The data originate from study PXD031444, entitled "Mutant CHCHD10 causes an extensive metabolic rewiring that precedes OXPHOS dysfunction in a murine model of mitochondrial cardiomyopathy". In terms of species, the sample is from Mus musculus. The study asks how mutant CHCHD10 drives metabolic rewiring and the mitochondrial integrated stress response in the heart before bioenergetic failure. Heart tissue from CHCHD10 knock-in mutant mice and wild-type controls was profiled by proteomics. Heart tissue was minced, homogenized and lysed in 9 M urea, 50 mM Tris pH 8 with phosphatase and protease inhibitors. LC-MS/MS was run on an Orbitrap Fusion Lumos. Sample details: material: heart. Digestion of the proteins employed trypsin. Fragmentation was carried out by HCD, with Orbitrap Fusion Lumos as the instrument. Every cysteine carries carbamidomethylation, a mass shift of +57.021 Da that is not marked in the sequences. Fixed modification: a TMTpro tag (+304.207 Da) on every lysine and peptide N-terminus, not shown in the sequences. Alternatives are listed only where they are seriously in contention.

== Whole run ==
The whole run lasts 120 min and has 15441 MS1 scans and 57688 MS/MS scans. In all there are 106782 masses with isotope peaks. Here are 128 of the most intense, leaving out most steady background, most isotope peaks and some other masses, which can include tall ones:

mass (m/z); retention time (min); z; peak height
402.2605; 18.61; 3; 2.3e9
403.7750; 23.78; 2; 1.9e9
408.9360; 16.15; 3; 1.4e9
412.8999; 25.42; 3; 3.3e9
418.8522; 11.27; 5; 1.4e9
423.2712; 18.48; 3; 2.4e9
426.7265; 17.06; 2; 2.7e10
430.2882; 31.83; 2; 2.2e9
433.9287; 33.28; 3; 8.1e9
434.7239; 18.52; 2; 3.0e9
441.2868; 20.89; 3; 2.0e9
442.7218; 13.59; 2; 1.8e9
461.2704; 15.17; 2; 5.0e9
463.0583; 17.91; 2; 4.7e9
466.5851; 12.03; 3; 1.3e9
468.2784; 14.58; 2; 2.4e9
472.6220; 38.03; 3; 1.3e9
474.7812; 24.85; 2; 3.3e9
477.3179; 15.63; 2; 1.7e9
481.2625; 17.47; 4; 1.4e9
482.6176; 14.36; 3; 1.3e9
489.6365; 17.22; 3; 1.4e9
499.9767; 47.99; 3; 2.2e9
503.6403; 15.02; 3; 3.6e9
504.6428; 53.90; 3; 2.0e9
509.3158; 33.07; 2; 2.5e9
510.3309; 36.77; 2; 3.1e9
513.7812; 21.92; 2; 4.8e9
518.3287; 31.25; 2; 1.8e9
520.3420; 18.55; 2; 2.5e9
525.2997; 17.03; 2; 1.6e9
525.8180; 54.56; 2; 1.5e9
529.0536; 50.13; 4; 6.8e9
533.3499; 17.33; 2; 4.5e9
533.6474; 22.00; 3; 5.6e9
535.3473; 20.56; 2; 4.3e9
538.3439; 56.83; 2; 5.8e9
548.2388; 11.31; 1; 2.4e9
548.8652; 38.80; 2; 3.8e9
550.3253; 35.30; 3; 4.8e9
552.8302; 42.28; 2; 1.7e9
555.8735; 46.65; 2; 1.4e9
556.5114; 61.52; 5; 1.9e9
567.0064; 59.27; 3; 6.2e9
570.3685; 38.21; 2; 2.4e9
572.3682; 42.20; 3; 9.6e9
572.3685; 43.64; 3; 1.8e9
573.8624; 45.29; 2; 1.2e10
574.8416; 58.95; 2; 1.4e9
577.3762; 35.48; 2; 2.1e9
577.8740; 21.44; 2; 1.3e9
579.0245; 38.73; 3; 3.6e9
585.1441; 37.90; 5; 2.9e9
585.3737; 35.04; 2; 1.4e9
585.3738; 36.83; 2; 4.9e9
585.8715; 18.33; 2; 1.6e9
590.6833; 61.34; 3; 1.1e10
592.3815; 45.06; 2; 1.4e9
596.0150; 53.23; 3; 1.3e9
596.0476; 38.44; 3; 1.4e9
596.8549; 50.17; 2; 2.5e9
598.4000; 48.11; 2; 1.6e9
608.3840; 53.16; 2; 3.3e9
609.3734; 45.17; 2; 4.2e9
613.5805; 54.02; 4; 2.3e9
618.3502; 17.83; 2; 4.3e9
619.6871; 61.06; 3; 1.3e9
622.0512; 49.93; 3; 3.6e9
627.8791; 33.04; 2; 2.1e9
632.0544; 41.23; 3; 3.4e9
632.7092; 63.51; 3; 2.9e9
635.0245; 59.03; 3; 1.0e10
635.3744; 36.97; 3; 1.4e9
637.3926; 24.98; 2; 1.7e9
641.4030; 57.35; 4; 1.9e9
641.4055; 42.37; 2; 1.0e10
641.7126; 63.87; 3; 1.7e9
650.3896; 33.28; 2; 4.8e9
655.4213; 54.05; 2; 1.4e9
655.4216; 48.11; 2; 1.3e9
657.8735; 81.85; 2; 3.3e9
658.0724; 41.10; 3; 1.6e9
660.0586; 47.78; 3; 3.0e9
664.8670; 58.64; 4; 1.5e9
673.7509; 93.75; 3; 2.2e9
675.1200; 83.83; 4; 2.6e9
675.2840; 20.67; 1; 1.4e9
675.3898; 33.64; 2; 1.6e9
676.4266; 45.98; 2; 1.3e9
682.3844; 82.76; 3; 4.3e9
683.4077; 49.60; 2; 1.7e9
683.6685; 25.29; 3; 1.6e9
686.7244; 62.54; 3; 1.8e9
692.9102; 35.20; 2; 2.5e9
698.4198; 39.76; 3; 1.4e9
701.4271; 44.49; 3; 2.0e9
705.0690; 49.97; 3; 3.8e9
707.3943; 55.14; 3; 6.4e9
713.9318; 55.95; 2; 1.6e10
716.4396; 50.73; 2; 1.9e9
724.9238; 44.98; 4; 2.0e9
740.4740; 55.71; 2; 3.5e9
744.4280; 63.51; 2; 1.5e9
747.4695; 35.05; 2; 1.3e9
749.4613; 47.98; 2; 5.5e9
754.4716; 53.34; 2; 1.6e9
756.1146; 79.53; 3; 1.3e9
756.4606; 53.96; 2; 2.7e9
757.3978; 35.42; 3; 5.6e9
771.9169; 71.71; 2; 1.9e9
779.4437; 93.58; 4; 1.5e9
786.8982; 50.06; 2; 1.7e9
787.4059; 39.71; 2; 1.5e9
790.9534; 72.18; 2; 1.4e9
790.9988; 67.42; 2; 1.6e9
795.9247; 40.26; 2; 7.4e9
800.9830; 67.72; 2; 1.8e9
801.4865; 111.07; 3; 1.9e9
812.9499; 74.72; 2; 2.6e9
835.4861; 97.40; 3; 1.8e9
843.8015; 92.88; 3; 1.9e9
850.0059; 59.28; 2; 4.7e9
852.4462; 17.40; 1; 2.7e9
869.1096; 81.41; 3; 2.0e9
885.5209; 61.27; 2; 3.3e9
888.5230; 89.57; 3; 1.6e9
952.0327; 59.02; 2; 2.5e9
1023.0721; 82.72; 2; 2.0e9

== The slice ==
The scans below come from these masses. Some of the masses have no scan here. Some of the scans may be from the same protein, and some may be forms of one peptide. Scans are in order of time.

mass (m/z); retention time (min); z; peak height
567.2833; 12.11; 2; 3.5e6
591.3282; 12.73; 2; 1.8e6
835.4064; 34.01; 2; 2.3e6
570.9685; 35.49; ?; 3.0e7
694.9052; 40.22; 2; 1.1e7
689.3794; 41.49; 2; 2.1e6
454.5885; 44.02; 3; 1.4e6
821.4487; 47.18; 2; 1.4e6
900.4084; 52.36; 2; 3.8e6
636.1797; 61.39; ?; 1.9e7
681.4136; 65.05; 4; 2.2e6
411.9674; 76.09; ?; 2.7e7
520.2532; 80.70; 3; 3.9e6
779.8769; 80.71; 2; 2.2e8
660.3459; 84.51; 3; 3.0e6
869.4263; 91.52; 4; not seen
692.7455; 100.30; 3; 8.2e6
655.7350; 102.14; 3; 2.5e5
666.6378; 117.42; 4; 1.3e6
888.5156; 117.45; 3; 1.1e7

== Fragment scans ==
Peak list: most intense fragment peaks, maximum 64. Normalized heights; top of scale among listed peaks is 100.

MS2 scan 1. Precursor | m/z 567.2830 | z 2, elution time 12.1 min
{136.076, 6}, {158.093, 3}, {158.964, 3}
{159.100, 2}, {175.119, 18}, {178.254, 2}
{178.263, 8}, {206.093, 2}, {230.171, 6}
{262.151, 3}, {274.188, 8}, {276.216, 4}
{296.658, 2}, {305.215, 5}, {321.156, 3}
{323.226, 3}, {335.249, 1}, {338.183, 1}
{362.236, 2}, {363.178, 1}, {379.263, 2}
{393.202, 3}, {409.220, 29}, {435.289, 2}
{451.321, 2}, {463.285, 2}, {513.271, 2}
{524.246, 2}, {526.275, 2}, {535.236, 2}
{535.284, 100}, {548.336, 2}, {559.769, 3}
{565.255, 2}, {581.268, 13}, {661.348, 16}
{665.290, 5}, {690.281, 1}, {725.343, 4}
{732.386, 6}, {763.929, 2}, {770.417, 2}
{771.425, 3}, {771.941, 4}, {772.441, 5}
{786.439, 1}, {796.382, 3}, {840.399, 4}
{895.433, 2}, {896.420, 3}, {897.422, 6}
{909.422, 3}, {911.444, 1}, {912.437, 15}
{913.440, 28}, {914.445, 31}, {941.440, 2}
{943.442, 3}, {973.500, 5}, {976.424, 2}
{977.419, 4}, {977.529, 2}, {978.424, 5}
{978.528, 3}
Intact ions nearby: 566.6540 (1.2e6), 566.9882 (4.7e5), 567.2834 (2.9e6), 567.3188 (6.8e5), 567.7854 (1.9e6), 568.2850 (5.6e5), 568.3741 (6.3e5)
Explained peaks:
175.119 → y1 +R
338.183 → y2 +Y
409.220 → y3 +A
524.246 → y4 +D
362.236 → b1 +G
463.285 → b2 +T
725.343 → b4 +M[+15.9949]D
796.382 → b5 +A
158.093 → y1-17
321.156 → y2-17
661.348 → b4-64
732.386 → b5-64
941.440 → b6-18
435.289 → a2
535.284 → parent-64^2
136.076 → Imm-Y
305.215 → tag ion
Top candidate: GTM[+15.9949]DAYR
Conf.: 99%
Source protein: Putative mitochondrial transporter UCP3 (Ucp3, P56501)

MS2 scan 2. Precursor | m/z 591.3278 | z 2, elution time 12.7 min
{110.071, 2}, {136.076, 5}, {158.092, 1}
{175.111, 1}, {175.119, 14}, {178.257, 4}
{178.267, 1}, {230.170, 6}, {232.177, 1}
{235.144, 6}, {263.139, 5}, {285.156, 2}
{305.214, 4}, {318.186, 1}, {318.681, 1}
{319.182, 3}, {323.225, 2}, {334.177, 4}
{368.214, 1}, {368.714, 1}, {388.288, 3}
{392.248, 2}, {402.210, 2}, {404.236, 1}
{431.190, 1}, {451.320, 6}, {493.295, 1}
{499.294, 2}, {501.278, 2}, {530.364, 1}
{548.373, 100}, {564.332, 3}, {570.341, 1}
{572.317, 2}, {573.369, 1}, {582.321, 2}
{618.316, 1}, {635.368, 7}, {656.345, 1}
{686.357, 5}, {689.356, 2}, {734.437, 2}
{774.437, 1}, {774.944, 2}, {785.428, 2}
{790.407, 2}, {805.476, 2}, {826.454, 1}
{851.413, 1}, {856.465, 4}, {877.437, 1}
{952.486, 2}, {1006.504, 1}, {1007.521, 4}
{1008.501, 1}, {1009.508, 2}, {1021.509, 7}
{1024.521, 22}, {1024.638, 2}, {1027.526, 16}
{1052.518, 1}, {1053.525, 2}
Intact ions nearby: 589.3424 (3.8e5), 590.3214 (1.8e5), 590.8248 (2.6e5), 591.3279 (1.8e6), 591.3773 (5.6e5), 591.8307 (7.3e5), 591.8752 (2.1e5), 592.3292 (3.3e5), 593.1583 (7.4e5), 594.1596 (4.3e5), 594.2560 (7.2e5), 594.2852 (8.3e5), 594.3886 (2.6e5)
Explained peaks:
175.119 → y1 +R
618.316 → y6
689.356 → y7 +A
790.407 → y8 +T
392.248 → b1 +S
493.295 → b2 +T
564.332 → b3 +A
635.368 → b4 +A
734.437 → b5 +V
805.476 → b6 +A
158.092 → y1-17
431.190 → y4-17
582.321 → parent-18^2
305.214 → tag ion
Top candidate: STAAVASDR
Conf.: 99%
Source protein: Tubulointerstitial nephritis antigen-like (Tinagl1, Q99JR5)

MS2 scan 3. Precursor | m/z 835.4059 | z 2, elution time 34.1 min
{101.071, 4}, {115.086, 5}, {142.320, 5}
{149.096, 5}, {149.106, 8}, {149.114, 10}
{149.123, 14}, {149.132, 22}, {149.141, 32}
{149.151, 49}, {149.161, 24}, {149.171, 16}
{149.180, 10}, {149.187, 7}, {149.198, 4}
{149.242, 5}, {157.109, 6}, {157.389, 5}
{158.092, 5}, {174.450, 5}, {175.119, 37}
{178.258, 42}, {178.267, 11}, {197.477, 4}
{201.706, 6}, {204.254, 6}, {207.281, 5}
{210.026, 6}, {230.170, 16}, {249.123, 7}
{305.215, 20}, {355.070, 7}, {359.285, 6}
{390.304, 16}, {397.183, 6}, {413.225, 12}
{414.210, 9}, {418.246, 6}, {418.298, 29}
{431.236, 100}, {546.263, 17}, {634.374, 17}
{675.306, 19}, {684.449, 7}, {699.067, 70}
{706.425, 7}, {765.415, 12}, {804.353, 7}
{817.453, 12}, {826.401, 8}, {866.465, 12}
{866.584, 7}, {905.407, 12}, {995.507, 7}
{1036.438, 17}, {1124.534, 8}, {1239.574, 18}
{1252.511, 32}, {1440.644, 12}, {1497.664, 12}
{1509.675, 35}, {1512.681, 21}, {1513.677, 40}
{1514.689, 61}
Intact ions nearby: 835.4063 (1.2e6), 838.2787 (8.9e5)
Explained peaks:
175.119 → y1 +R
431.236 → y3 +QQ
546.263 → y4 +D
675.306 → y5 +Q[+0.9840]
804.353 → y6 +E
1036.438 → y8 +MT
1252.511 → y10 +SE
418.298 → b1 +L
634.374 → b3 +SE
765.415 → b4 +M
866.465 → b5 +T
995.507 → b6 +E
1239.574 → b8 +Q[+0.9840]D
157.109 → y1-18
158.092 → y1-17
413.225 → y3-18
414.210 → y3-17
390.304 → a1
826.401 → parent-18^2
101.071 → Imm-Q
305.215 → tag ion
Top candidate: LSEMTEQ[+0.9840]DQQR
Conf.: 99%
Source protein: Creatine kinase S-type, mitochondrial (Ckmt2, Q6P8J7)

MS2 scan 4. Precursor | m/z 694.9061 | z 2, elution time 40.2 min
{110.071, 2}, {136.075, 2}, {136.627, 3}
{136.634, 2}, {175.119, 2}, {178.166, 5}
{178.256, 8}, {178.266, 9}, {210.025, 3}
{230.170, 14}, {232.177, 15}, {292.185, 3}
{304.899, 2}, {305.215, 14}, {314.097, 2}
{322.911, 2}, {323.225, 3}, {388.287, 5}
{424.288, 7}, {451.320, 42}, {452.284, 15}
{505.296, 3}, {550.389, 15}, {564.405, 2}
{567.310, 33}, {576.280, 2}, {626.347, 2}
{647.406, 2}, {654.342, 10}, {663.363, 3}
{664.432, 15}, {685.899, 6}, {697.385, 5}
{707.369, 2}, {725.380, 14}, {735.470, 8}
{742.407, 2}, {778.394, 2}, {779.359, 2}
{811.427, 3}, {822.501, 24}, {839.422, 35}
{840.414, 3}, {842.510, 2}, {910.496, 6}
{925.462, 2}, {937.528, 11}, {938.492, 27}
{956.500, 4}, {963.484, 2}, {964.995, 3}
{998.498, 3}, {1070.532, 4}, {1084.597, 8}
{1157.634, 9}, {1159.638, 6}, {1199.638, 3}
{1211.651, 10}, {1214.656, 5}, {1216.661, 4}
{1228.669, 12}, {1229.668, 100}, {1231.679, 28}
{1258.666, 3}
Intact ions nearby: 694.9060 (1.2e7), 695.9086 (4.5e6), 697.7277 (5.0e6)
Explained peaks: none
Top candidate: no peptide assigned

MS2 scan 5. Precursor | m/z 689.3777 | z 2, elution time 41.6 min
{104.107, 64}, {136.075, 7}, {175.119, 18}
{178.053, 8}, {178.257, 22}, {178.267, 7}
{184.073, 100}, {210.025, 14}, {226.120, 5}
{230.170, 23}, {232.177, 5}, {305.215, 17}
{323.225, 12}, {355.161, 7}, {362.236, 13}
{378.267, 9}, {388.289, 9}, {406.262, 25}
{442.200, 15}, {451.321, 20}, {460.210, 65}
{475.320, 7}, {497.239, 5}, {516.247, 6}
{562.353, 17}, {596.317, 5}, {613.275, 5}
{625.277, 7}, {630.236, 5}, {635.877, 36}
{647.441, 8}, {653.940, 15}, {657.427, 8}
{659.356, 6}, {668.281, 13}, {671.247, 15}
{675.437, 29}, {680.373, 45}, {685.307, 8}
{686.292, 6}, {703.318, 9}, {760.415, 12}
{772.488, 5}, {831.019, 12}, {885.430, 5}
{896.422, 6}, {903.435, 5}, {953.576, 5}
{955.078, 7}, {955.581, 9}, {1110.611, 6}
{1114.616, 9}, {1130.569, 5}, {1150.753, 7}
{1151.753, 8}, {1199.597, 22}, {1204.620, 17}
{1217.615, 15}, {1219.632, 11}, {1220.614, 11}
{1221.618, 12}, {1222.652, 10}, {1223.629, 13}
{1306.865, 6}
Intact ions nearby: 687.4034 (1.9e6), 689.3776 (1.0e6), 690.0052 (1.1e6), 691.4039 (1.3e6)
Explained peaks:
175.119 → y1 +R
703.318 → y6
903.435 → y8 +SL
362.236 → b1 +G
475.320 → b2 +L
562.353 → b3 +S
675.437 → b4 +L
772.488 → b5 +P
685.307 → y6-18
686.292 → y6-17
885.430 → y8-18
657.427 → b4-18
647.441 → a4
680.373 → parent-18^2
305.215 → tag ion
Top candidate: GLSLPP[+15.9949]ACSR
Conf.: 65%
Other contenders: GLSLP[+15.9949]PACSR (10%)
Too few site-determining ions to place the modification firmly.
Source protein: Creatine kinase S-type, mitochondrial (Ckmt2, Q6P8J7), if the peptide is right

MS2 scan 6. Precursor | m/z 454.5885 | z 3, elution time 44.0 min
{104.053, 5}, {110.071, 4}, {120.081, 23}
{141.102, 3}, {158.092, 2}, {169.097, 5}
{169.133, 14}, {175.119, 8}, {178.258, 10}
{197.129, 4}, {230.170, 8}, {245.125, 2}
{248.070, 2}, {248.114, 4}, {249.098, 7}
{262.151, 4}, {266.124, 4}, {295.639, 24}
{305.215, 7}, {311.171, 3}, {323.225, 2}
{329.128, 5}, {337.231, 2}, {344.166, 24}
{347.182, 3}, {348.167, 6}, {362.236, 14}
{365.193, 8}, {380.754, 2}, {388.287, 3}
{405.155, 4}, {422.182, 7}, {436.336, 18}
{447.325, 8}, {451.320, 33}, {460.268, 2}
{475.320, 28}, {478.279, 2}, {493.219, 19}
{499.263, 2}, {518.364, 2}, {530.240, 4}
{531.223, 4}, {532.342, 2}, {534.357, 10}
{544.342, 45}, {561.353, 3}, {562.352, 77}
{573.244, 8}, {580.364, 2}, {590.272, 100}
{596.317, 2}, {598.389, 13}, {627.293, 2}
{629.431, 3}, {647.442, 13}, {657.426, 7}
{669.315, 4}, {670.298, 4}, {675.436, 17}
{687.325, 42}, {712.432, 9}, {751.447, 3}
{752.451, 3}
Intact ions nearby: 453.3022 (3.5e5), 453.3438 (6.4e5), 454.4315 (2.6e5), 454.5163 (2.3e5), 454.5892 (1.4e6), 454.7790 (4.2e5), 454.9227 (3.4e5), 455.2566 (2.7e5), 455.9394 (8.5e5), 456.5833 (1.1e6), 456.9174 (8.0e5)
Explained peaks:
175.119 → y1 +R
262.151 → y2 +S
422.182 → y3 +C
493.219 → y4 +A
590.272 → y5 +P
295.639 → y5^2
687.325 → y6 +P
344.166 → y6^2
362.236 → b1 +G
475.320 → b2 +L
562.352 → b3 +S
675.436 → b4 +L
158.092 → y1-17
245.125 → y2-17
405.155 → y3-17
573.244 → y5-17
669.315 → y6-18
670.298 → y6-17
544.342 → b3-18
657.426 → b4-18
447.325 → a2
534.357 → a3
647.442 → a4
141.102 → PA-28 internal
169.097 → PA internal
248.070 → CS internal
329.128 → PAC internal
305.215 → tag ion
Top candidate: GLSLPPACSR
Conf.: 99%
Source protein: Creatine kinase S-type, mitochondrial (Ckmt2, Q6P8J7)

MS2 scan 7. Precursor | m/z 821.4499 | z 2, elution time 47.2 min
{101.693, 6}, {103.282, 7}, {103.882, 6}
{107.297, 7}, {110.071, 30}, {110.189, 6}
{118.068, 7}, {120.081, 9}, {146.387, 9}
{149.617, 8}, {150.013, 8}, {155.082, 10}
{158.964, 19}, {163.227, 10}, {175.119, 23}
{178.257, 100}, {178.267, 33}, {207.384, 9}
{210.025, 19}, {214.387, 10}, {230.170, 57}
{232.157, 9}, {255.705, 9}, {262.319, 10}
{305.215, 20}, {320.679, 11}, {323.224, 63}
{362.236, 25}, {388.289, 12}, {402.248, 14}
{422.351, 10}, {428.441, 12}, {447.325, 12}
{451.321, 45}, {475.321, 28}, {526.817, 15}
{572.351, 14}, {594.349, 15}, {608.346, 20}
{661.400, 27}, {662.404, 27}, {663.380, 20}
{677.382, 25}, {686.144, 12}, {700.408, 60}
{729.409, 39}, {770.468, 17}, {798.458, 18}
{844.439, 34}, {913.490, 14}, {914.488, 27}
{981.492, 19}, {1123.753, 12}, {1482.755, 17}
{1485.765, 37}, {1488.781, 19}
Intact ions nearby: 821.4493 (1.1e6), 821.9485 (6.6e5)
Explained peaks:
451.321 → y1 +K
729.409 → y3 +YD
844.439 → y4 +N[+0.9840]
981.492 → y5 +H
362.236 → b1 +G
475.321 → b2 +I
661.400 → b3 +W
798.458 → b4 +H
913.490 → b5 +N[+0.9840]
447.325 → a2
770.468 → a4
110.071 → Imm-H
305.215 → tag ion
Top candidate: GIWHN[+0.9840]YDK
Conf.: 99%
Source protein: Creatine kinase S-type, mitochondrial (Ckmt2, Q6P8J7)

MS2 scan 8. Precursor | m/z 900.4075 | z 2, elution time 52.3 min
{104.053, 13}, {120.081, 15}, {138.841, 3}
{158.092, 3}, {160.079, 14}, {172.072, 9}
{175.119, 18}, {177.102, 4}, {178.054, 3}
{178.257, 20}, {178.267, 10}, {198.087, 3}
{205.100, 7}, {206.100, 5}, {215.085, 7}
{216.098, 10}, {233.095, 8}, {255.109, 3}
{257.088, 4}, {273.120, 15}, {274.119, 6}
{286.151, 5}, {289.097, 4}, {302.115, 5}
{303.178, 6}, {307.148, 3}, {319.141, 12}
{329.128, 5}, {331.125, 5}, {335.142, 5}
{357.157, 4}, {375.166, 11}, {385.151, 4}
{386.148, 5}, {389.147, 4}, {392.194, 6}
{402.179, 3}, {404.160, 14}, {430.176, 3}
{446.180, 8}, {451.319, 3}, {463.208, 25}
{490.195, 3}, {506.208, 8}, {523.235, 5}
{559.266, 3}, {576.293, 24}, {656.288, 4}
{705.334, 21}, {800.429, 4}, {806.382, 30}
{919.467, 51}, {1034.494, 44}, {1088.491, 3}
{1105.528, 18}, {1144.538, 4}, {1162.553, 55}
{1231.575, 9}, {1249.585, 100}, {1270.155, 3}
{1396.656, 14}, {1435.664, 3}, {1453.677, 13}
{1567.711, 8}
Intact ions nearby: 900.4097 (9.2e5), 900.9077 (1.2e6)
Explained peaks: none
Top candidate: unassigned

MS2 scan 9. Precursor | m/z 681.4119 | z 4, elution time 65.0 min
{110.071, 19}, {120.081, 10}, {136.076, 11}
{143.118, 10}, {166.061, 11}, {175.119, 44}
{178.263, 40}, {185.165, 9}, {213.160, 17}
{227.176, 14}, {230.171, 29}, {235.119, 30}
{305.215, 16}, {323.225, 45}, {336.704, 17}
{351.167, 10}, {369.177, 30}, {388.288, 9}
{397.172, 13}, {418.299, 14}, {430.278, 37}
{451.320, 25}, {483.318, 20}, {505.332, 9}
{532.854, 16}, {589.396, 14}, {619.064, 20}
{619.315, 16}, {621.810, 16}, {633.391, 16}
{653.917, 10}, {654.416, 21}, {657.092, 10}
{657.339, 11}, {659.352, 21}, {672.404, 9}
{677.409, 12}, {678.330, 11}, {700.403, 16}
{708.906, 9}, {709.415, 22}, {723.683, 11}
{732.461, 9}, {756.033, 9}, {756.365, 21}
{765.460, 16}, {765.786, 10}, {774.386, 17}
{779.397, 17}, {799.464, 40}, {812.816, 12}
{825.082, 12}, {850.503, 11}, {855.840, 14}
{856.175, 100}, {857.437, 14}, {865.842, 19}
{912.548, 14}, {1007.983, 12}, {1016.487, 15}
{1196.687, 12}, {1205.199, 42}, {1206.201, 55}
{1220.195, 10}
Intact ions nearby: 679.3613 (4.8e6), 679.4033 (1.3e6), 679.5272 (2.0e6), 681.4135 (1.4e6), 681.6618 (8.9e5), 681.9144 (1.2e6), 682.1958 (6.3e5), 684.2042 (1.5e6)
Explained peaks:
175.119 → y1 +R
430.278 → y4 +AAI
659.352 → y6 +ND
708.906 → y10^2
418.299 → b1 +I
483.318 → b3^2 +KD
532.854 → b4^2 +V
589.396 → b5^2 +I
653.917 → b6^2 +E
756.365 → y7-18
700.403 → y10-17^2
305.215 → tag ion
Top candidate: IKDVIEPIKDNDAAIR
Conf.: 99%
Source protein: Methylenetetrahydrofolate reductase (NADPH) (Mthfr, Q9WU20)

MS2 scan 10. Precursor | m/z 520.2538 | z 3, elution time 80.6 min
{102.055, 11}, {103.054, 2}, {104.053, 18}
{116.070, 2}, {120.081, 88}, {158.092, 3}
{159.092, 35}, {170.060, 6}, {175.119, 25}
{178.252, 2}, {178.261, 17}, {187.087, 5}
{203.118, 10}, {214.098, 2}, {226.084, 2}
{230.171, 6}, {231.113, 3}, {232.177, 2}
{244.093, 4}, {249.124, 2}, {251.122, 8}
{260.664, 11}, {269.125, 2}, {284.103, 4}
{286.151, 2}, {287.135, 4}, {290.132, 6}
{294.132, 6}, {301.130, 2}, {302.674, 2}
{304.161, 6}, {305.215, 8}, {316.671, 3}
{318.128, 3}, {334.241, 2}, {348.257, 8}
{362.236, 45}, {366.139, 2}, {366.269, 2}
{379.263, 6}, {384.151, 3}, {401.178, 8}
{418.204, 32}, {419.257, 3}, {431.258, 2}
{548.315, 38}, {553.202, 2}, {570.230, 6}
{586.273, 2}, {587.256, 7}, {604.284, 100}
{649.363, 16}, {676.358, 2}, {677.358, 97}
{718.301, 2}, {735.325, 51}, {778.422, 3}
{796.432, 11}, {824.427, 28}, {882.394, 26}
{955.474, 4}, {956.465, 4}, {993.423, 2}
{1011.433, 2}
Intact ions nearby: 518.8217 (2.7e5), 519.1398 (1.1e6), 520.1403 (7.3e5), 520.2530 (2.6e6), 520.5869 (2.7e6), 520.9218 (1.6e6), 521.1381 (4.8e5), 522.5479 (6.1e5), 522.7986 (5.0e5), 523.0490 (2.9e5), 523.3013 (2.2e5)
Explained peaks:
175.119 → y1 +R
304.161 → y2 +E
418.204 → y3 +N
604.284 → y4 +W
735.325 → y5 +M
882.394 → y6 +F
1011.433 → y7 +E
362.236 → b1 +G
548.315 → b2 +W
677.358 → b3 +E
824.427 → b4 +F
955.474 → b5 +M
158.092 → y1-17
286.151 → y2-18
287.135 → y2-17
401.178 → y3-17
586.273 → y4-18
587.256 → y4-17
294.132 → y4-17^2
718.301 → y5-17
993.423 → y7-18
334.241 → a1
649.363 → a3
796.432 → a4
226.084 → NE-18 internal
244.093 → NE internal
290.132 → MW-28 internal
301.130 → WN internal
318.128 → MW internal
102.055 → Imm-E
104.053 → Imm-M
120.081 → Imm-F
159.092 → Imm-W
305.215 → tag ion
Top candidate: GWEFMWNER
Conf.: 99%
Source protein: Creatine kinase S-type, mitochondrial (Ckmt2, Q6P8J7) (or a close relative)

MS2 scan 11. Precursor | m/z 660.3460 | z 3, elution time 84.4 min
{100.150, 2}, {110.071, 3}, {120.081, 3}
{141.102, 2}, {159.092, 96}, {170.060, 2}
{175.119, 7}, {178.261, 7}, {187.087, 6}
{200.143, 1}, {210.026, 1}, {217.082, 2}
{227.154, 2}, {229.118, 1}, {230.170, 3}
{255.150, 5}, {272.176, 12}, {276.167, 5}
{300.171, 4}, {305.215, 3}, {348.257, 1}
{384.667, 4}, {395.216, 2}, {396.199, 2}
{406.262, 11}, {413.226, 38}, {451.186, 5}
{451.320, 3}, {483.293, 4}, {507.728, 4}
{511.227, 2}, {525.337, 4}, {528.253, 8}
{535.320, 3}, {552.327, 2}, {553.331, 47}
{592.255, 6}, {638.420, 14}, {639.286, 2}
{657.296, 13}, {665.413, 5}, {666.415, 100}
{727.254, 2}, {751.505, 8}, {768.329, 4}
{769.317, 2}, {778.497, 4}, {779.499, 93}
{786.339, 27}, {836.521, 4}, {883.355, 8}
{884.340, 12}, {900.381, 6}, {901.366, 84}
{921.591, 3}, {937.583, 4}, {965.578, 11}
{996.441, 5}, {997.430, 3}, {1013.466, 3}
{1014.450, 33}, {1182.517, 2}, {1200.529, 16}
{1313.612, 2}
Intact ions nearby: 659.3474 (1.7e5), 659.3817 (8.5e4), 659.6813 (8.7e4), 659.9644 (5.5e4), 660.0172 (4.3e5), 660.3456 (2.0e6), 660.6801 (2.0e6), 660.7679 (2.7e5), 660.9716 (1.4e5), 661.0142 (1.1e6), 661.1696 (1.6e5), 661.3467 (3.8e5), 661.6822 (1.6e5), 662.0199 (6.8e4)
Explained peaks:
175.119 → y1 +R
276.167 → y2 +T
413.226 → y3 +H
528.253 → y4 +D
657.296 → y5 +E
786.339 → y6 +E
901.366 → y7 +N[+0.9840]
451.186 → y7^2
1014.450 → y8 +I
507.728 → y8^2
1200.529 → y9 +W
1313.612 → y10 +I
406.262 → b1 +T
553.331 → b2 +F
666.415 → b3 +L
779.499 → b4 +I
965.578 → b5 +W
395.216 → y3-18
396.199 → y3-17
511.227 → y4-17
639.286 → y5-18
768.329 → y6-18
769.317 → y6-17
384.667 → y6-18^2
883.355 → y7-18
884.340 → y7-17
996.441 → y8-18
997.430 → y8-17
1182.517 → y9-18
592.255 → y9-17^2
535.320 → b2-18
525.337 → a2
638.420 → a3
751.505 → a4
937.583 → a5
229.118 → IN[+0.9840] internal
272.176 → IW-28 internal
300.171 → IW internal
110.071 → Imm-H
120.081 → Imm-F
159.092 → Imm-W
305.215 → tag ion
Top candidate: TFLIWIN[+0.9840]EEDHTR
Conf.: 99%
Source protein: Creatine kinase S-type, mitochondrial (Ckmt2, Q6P8J7)

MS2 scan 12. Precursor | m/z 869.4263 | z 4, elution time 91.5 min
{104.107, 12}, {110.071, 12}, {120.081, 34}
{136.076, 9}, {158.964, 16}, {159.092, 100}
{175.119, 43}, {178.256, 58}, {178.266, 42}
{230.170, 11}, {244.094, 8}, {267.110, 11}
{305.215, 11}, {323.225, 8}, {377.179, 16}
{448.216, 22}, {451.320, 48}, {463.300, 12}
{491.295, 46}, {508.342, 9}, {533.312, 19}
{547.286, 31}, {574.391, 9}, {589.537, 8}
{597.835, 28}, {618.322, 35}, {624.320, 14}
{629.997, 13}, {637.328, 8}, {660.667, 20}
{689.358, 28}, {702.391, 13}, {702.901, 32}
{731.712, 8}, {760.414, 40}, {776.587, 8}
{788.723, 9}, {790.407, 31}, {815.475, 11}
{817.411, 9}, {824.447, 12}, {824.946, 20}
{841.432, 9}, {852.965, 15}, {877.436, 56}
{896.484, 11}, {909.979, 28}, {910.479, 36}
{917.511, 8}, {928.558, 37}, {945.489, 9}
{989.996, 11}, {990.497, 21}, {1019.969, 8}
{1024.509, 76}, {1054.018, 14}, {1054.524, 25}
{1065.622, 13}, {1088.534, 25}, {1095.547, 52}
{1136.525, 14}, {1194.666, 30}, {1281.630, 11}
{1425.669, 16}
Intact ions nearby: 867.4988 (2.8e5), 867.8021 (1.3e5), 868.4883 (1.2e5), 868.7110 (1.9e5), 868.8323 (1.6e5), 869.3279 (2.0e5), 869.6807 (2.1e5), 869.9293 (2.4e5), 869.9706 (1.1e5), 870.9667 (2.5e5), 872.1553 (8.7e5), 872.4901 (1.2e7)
Relative to scan 2, the neutral mass is about 2293.04 Da heavier. Shared peaks include that scan's y1, y6, y7 and y8.
Explained peaks:
175.119 → y1 +R
377.179 → y3 +SD
448.216 → y4 +A
547.286 → y5 +V
618.322 → y6 +A
689.358 → y7 +A
790.407 → y8 +T
877.436 → y9 +S
1024.509 → y10 +F
1095.547 → y11 +A
1281.630 → y12 +W
1425.669 → y14 +GS
491.295 → b1 +W
702.391 → b3 +PN
815.475 → b4 +L
928.558 → b5 +I
1065.622 → b6 +H
533.312 → b6^2
1194.666 → b7 +E
597.835 → b7^2
702.901 → b9^2 +PL
760.414 → b10^2 +D
824.447 → b11^2 +Q
852.965 → b12^2 +G
909.979 → b13^2 +N
989.996 → b14^2 +C
1054.018 → b16^2 +AG
1088.534 → b17-18^2
463.300 → a1
244.094 → DQ internal
267.110 → HE internal
110.071 → Imm-H
120.081 → Imm-F
159.092 → Imm-W
305.215 → tag ion
824.946 → b11^2 M+1
910.479 → b13^2 M+1
990.497 → b14^2 M+1
1054.524 → b16^2 M+1
Top candidate: WPNLIHEPLDQGNCAGSWAFSTAAVASDR
Conf.: 99%
Source protein: Tubulointerstitial nephritis antigen-like (Tinagl1, Q99JR5)

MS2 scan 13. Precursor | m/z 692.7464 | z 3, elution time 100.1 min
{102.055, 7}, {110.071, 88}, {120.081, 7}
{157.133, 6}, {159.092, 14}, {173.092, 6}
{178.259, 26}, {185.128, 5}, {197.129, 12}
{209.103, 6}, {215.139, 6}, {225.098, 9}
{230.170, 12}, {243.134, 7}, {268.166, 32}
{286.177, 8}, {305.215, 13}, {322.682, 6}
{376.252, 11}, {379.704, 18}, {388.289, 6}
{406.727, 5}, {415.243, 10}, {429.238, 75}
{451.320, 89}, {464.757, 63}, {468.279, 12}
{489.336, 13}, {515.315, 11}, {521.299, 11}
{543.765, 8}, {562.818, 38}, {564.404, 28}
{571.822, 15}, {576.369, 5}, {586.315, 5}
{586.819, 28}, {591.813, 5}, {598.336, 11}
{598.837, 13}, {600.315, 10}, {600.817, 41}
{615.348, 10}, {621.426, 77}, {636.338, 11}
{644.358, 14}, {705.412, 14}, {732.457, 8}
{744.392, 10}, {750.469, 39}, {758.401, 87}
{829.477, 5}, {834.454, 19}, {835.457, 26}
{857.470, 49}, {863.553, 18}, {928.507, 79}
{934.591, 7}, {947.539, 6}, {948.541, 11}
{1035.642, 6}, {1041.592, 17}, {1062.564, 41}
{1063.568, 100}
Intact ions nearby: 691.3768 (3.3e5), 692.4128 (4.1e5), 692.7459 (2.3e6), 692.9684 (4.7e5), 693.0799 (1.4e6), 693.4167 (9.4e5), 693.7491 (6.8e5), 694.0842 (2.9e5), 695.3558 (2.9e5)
Explained peaks:
451.320 → y1 +K
564.404 → y2 +L
621.426 → y3 +G
750.469 → y4 +E
863.553 → y5 +L
934.591 → y6 +A
1035.642 → y7 +T
515.315 → b2 +E[-18.0106]V
644.358 → b3 +E
758.401 → b4 +N
857.470 → b5 +V
928.507 → b6 +A
1041.592 → b7 +I
732.457 → y4-18
829.477 → a5
268.166 → AIT-18 internal
286.177 → AIT internal
102.055 → Imm-E
305.215 → tag ion
Top candidate: E[-18.0106]VENVAITALEGLK
Conf.: 80%
Other contenders: EVE[-18.0106]NVAITALEGLK (10%)
Too few site-determining ions to place the modification firmly.
Source protein: Creatine kinase S-type, mitochondrial (Ckmt2, Q6P8J7)

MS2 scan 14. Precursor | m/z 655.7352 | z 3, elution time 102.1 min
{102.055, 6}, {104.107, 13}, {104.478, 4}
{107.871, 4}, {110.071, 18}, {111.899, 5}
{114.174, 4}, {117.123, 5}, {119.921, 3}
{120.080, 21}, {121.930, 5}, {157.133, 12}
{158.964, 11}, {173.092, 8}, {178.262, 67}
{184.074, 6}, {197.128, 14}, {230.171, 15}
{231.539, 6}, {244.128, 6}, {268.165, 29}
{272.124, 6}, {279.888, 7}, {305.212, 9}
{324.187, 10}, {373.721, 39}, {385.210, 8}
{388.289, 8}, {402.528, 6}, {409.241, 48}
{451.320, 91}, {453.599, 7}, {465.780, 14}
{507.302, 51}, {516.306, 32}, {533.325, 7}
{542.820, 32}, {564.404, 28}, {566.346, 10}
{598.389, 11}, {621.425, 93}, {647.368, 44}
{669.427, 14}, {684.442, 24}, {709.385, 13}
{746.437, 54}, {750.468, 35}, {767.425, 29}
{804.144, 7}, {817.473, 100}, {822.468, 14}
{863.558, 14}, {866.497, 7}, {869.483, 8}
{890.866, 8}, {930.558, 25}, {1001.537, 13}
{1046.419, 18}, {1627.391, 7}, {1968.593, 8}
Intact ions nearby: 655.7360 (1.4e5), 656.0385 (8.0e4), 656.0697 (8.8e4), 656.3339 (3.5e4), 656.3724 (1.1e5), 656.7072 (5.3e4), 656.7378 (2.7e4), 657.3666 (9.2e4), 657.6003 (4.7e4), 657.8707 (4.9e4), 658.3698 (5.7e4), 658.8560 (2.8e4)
Explained peaks:
451.320 → y1 +K
564.404 → y2 +L
621.425 → y3 +G
750.468 → y4 +E
863.558 → y5 +L
533.325 → b2 +VE
647.368 → b3 +N
746.437 → b4 +V
817.473 → b5 +A
930.558 → b6 +I
566.346 → y8-17^2
173.092 → TA internal
102.055 → Imm-E
305.212 → tag ion
Top candidate: VENVAITALEGLK
Conf.: 99%
Source protein: Creatine kinase S-type, mitochondrial (Ckmt2, Q6P8J7)

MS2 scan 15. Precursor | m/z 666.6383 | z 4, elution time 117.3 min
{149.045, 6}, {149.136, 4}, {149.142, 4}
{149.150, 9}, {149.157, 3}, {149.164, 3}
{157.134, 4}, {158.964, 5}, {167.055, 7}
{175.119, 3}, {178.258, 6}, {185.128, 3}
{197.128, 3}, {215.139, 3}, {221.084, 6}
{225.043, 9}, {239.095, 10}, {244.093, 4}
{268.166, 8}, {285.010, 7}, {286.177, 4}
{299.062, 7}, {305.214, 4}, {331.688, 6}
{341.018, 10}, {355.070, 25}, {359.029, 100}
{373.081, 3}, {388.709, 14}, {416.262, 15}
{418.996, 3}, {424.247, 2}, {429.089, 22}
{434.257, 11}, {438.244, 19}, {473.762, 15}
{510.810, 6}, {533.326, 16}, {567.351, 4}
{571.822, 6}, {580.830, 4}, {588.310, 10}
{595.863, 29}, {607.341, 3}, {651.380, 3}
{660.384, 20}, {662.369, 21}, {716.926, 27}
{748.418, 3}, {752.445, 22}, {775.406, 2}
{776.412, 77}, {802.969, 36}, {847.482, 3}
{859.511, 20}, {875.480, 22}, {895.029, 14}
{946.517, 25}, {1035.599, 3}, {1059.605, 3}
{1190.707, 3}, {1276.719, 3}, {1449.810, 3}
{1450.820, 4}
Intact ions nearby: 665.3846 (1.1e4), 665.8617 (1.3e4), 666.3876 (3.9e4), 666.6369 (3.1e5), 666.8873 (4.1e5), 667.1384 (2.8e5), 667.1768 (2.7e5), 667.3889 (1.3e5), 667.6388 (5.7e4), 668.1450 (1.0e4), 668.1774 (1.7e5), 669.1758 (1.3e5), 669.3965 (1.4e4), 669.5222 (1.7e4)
Explained peaks:
175.119 → y1 +R
416.262 → y4 +LAG
588.310 → y6 +GD
510.810 → y7^2 +K
567.351 → y8^2 +L
595.863 → y9^2 +G
660.384 → y10^2 +E
716.926 → y11^2 +L
752.445 → y12^2 +A
802.969 → y13^2 +T
859.511 → y14^2 +I
895.029 → y15^2 +A
434.257 → b1 +E
533.326 → b2 +V
662.369 → b3 +E
776.412 → b4 +N
875.480 → b5 +V
946.517 → b6 +A
1059.605 → b7 +I
651.380 → y10-18^2
748.418 → a4
847.482 → a5
157.134 → AI-28 internal
185.128 → AI internal
197.128 → IT-18 internal
215.139 → IT internal
244.093 → EN internal
268.166 → AIT-18 internal
286.177 → AIT internal
305.214 → tag ion
Top candidate: EVENVAITALEGLKGDLAGR
Conf.: 99%
Source protein: Creatine kinase S-type, mitochondrial (Ckmt2, Q6P8J7)

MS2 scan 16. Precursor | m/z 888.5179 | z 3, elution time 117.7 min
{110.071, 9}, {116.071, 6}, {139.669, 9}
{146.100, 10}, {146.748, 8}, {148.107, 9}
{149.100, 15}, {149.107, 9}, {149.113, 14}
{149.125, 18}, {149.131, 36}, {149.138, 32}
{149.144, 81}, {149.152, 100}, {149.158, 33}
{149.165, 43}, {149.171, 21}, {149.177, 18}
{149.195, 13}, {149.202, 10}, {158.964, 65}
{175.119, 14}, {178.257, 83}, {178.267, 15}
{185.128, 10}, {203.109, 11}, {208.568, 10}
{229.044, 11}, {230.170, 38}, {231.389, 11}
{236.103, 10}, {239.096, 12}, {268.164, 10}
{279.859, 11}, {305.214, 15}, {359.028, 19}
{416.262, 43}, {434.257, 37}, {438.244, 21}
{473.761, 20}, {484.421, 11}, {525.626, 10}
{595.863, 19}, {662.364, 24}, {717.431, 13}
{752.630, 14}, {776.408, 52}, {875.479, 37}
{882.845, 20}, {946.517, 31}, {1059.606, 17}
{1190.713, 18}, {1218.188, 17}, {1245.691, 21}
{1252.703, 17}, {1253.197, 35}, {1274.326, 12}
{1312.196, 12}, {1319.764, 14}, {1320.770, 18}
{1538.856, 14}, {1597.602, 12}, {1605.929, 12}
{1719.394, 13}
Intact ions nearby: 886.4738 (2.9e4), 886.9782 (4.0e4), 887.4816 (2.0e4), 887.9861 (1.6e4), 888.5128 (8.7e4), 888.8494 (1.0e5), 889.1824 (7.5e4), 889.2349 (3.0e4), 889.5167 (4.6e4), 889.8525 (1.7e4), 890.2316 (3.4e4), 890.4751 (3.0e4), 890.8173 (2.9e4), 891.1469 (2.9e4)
Same neutral mass as scan 15, at another charge and at about the same time. Shared peaks include scan 15's b3, b4, b5, b6, b7, y1, y4 and y9^2.
Explained peaks:
175.119 → y1 +R
416.262 → y4 +LAG
1190.713 → y9
595.863 → y9^2
1319.764 → y10 +E
434.257 → b1 +E
662.364 → b3 +VE
776.408 → b4 +N
875.479 → b5 +V
946.517 → b6 +A
1059.606 → b7 +I
882.845 → parent-17^3
305.214 → tag ion
1320.770 → y10 M+1
Top candidate: EVENVAITALEGLKGDLAGR
Conf.: 99%
Source protein: Creatine kinase S-type, mitochondrial (Ckmt2, Q6P8J7)

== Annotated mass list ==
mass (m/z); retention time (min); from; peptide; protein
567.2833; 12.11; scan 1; GTM[+15.9949]DAYR; Ucp3
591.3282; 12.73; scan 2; STAAVASDR; Tinagl1
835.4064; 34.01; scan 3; LSEMTEQ[+0.9840]DQQR; Ckmt2
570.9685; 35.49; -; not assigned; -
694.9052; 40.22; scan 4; not assigned; -
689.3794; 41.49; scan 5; GLSLPP[+15.9949]ACSR (uncertain); Ckmt2, if the peptide is right
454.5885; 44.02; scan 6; GLSLPPACSR; Ckmt2
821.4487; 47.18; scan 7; GIWHN[+0.9840]YDK; Ckmt2
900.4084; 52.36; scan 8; not assigned; -
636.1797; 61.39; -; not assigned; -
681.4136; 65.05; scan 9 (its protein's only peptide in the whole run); IKDVIEPIKDNDAAIR; Mthfr (rests on one peptide)
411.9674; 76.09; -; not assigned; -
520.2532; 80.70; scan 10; GWEFMWNER; Ckmt2 (or a close relative)
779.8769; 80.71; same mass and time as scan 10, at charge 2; GWEFMWNER; Ckmt2 (or a close relative)
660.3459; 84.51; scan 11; TFLIWIN[+0.9840]EEDHTR; Ckmt2
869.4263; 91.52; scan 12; WPNLIHEPLDQGNCAGSWAFSTAAVASDR; Tinagl1
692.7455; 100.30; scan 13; E[-18.0106]VENVAITALEGLK (site uncertain); Ckmt2
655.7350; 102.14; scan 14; VENVAITALEGLK; Ckmt2
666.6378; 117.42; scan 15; EVENVAITALEGLKGDLAGR; Ckmt2
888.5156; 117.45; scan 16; EVENVAITALEGLKGDLAGR; Ckmt2

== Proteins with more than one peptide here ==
- Scans 2 and 12: 2 peptides of Tubulointerstitial nephritis antigen-like (Tinagl1, Q99JR5). These scans cover residues 212-240 of its 466 residues.
- Scans 3, 6, 7, 10, 11, 13, 14, 15 and 16: 8 peptides of Creatine kinase S-type, mitochondrial (Ckmt2, Q6P8J7). These scans cover residues 173-182, 187-206, 210-220, 250-270 and 302-310 of its 419 residues. 1 of the peptides could also come from a close relative. Scan 5 may belong here too.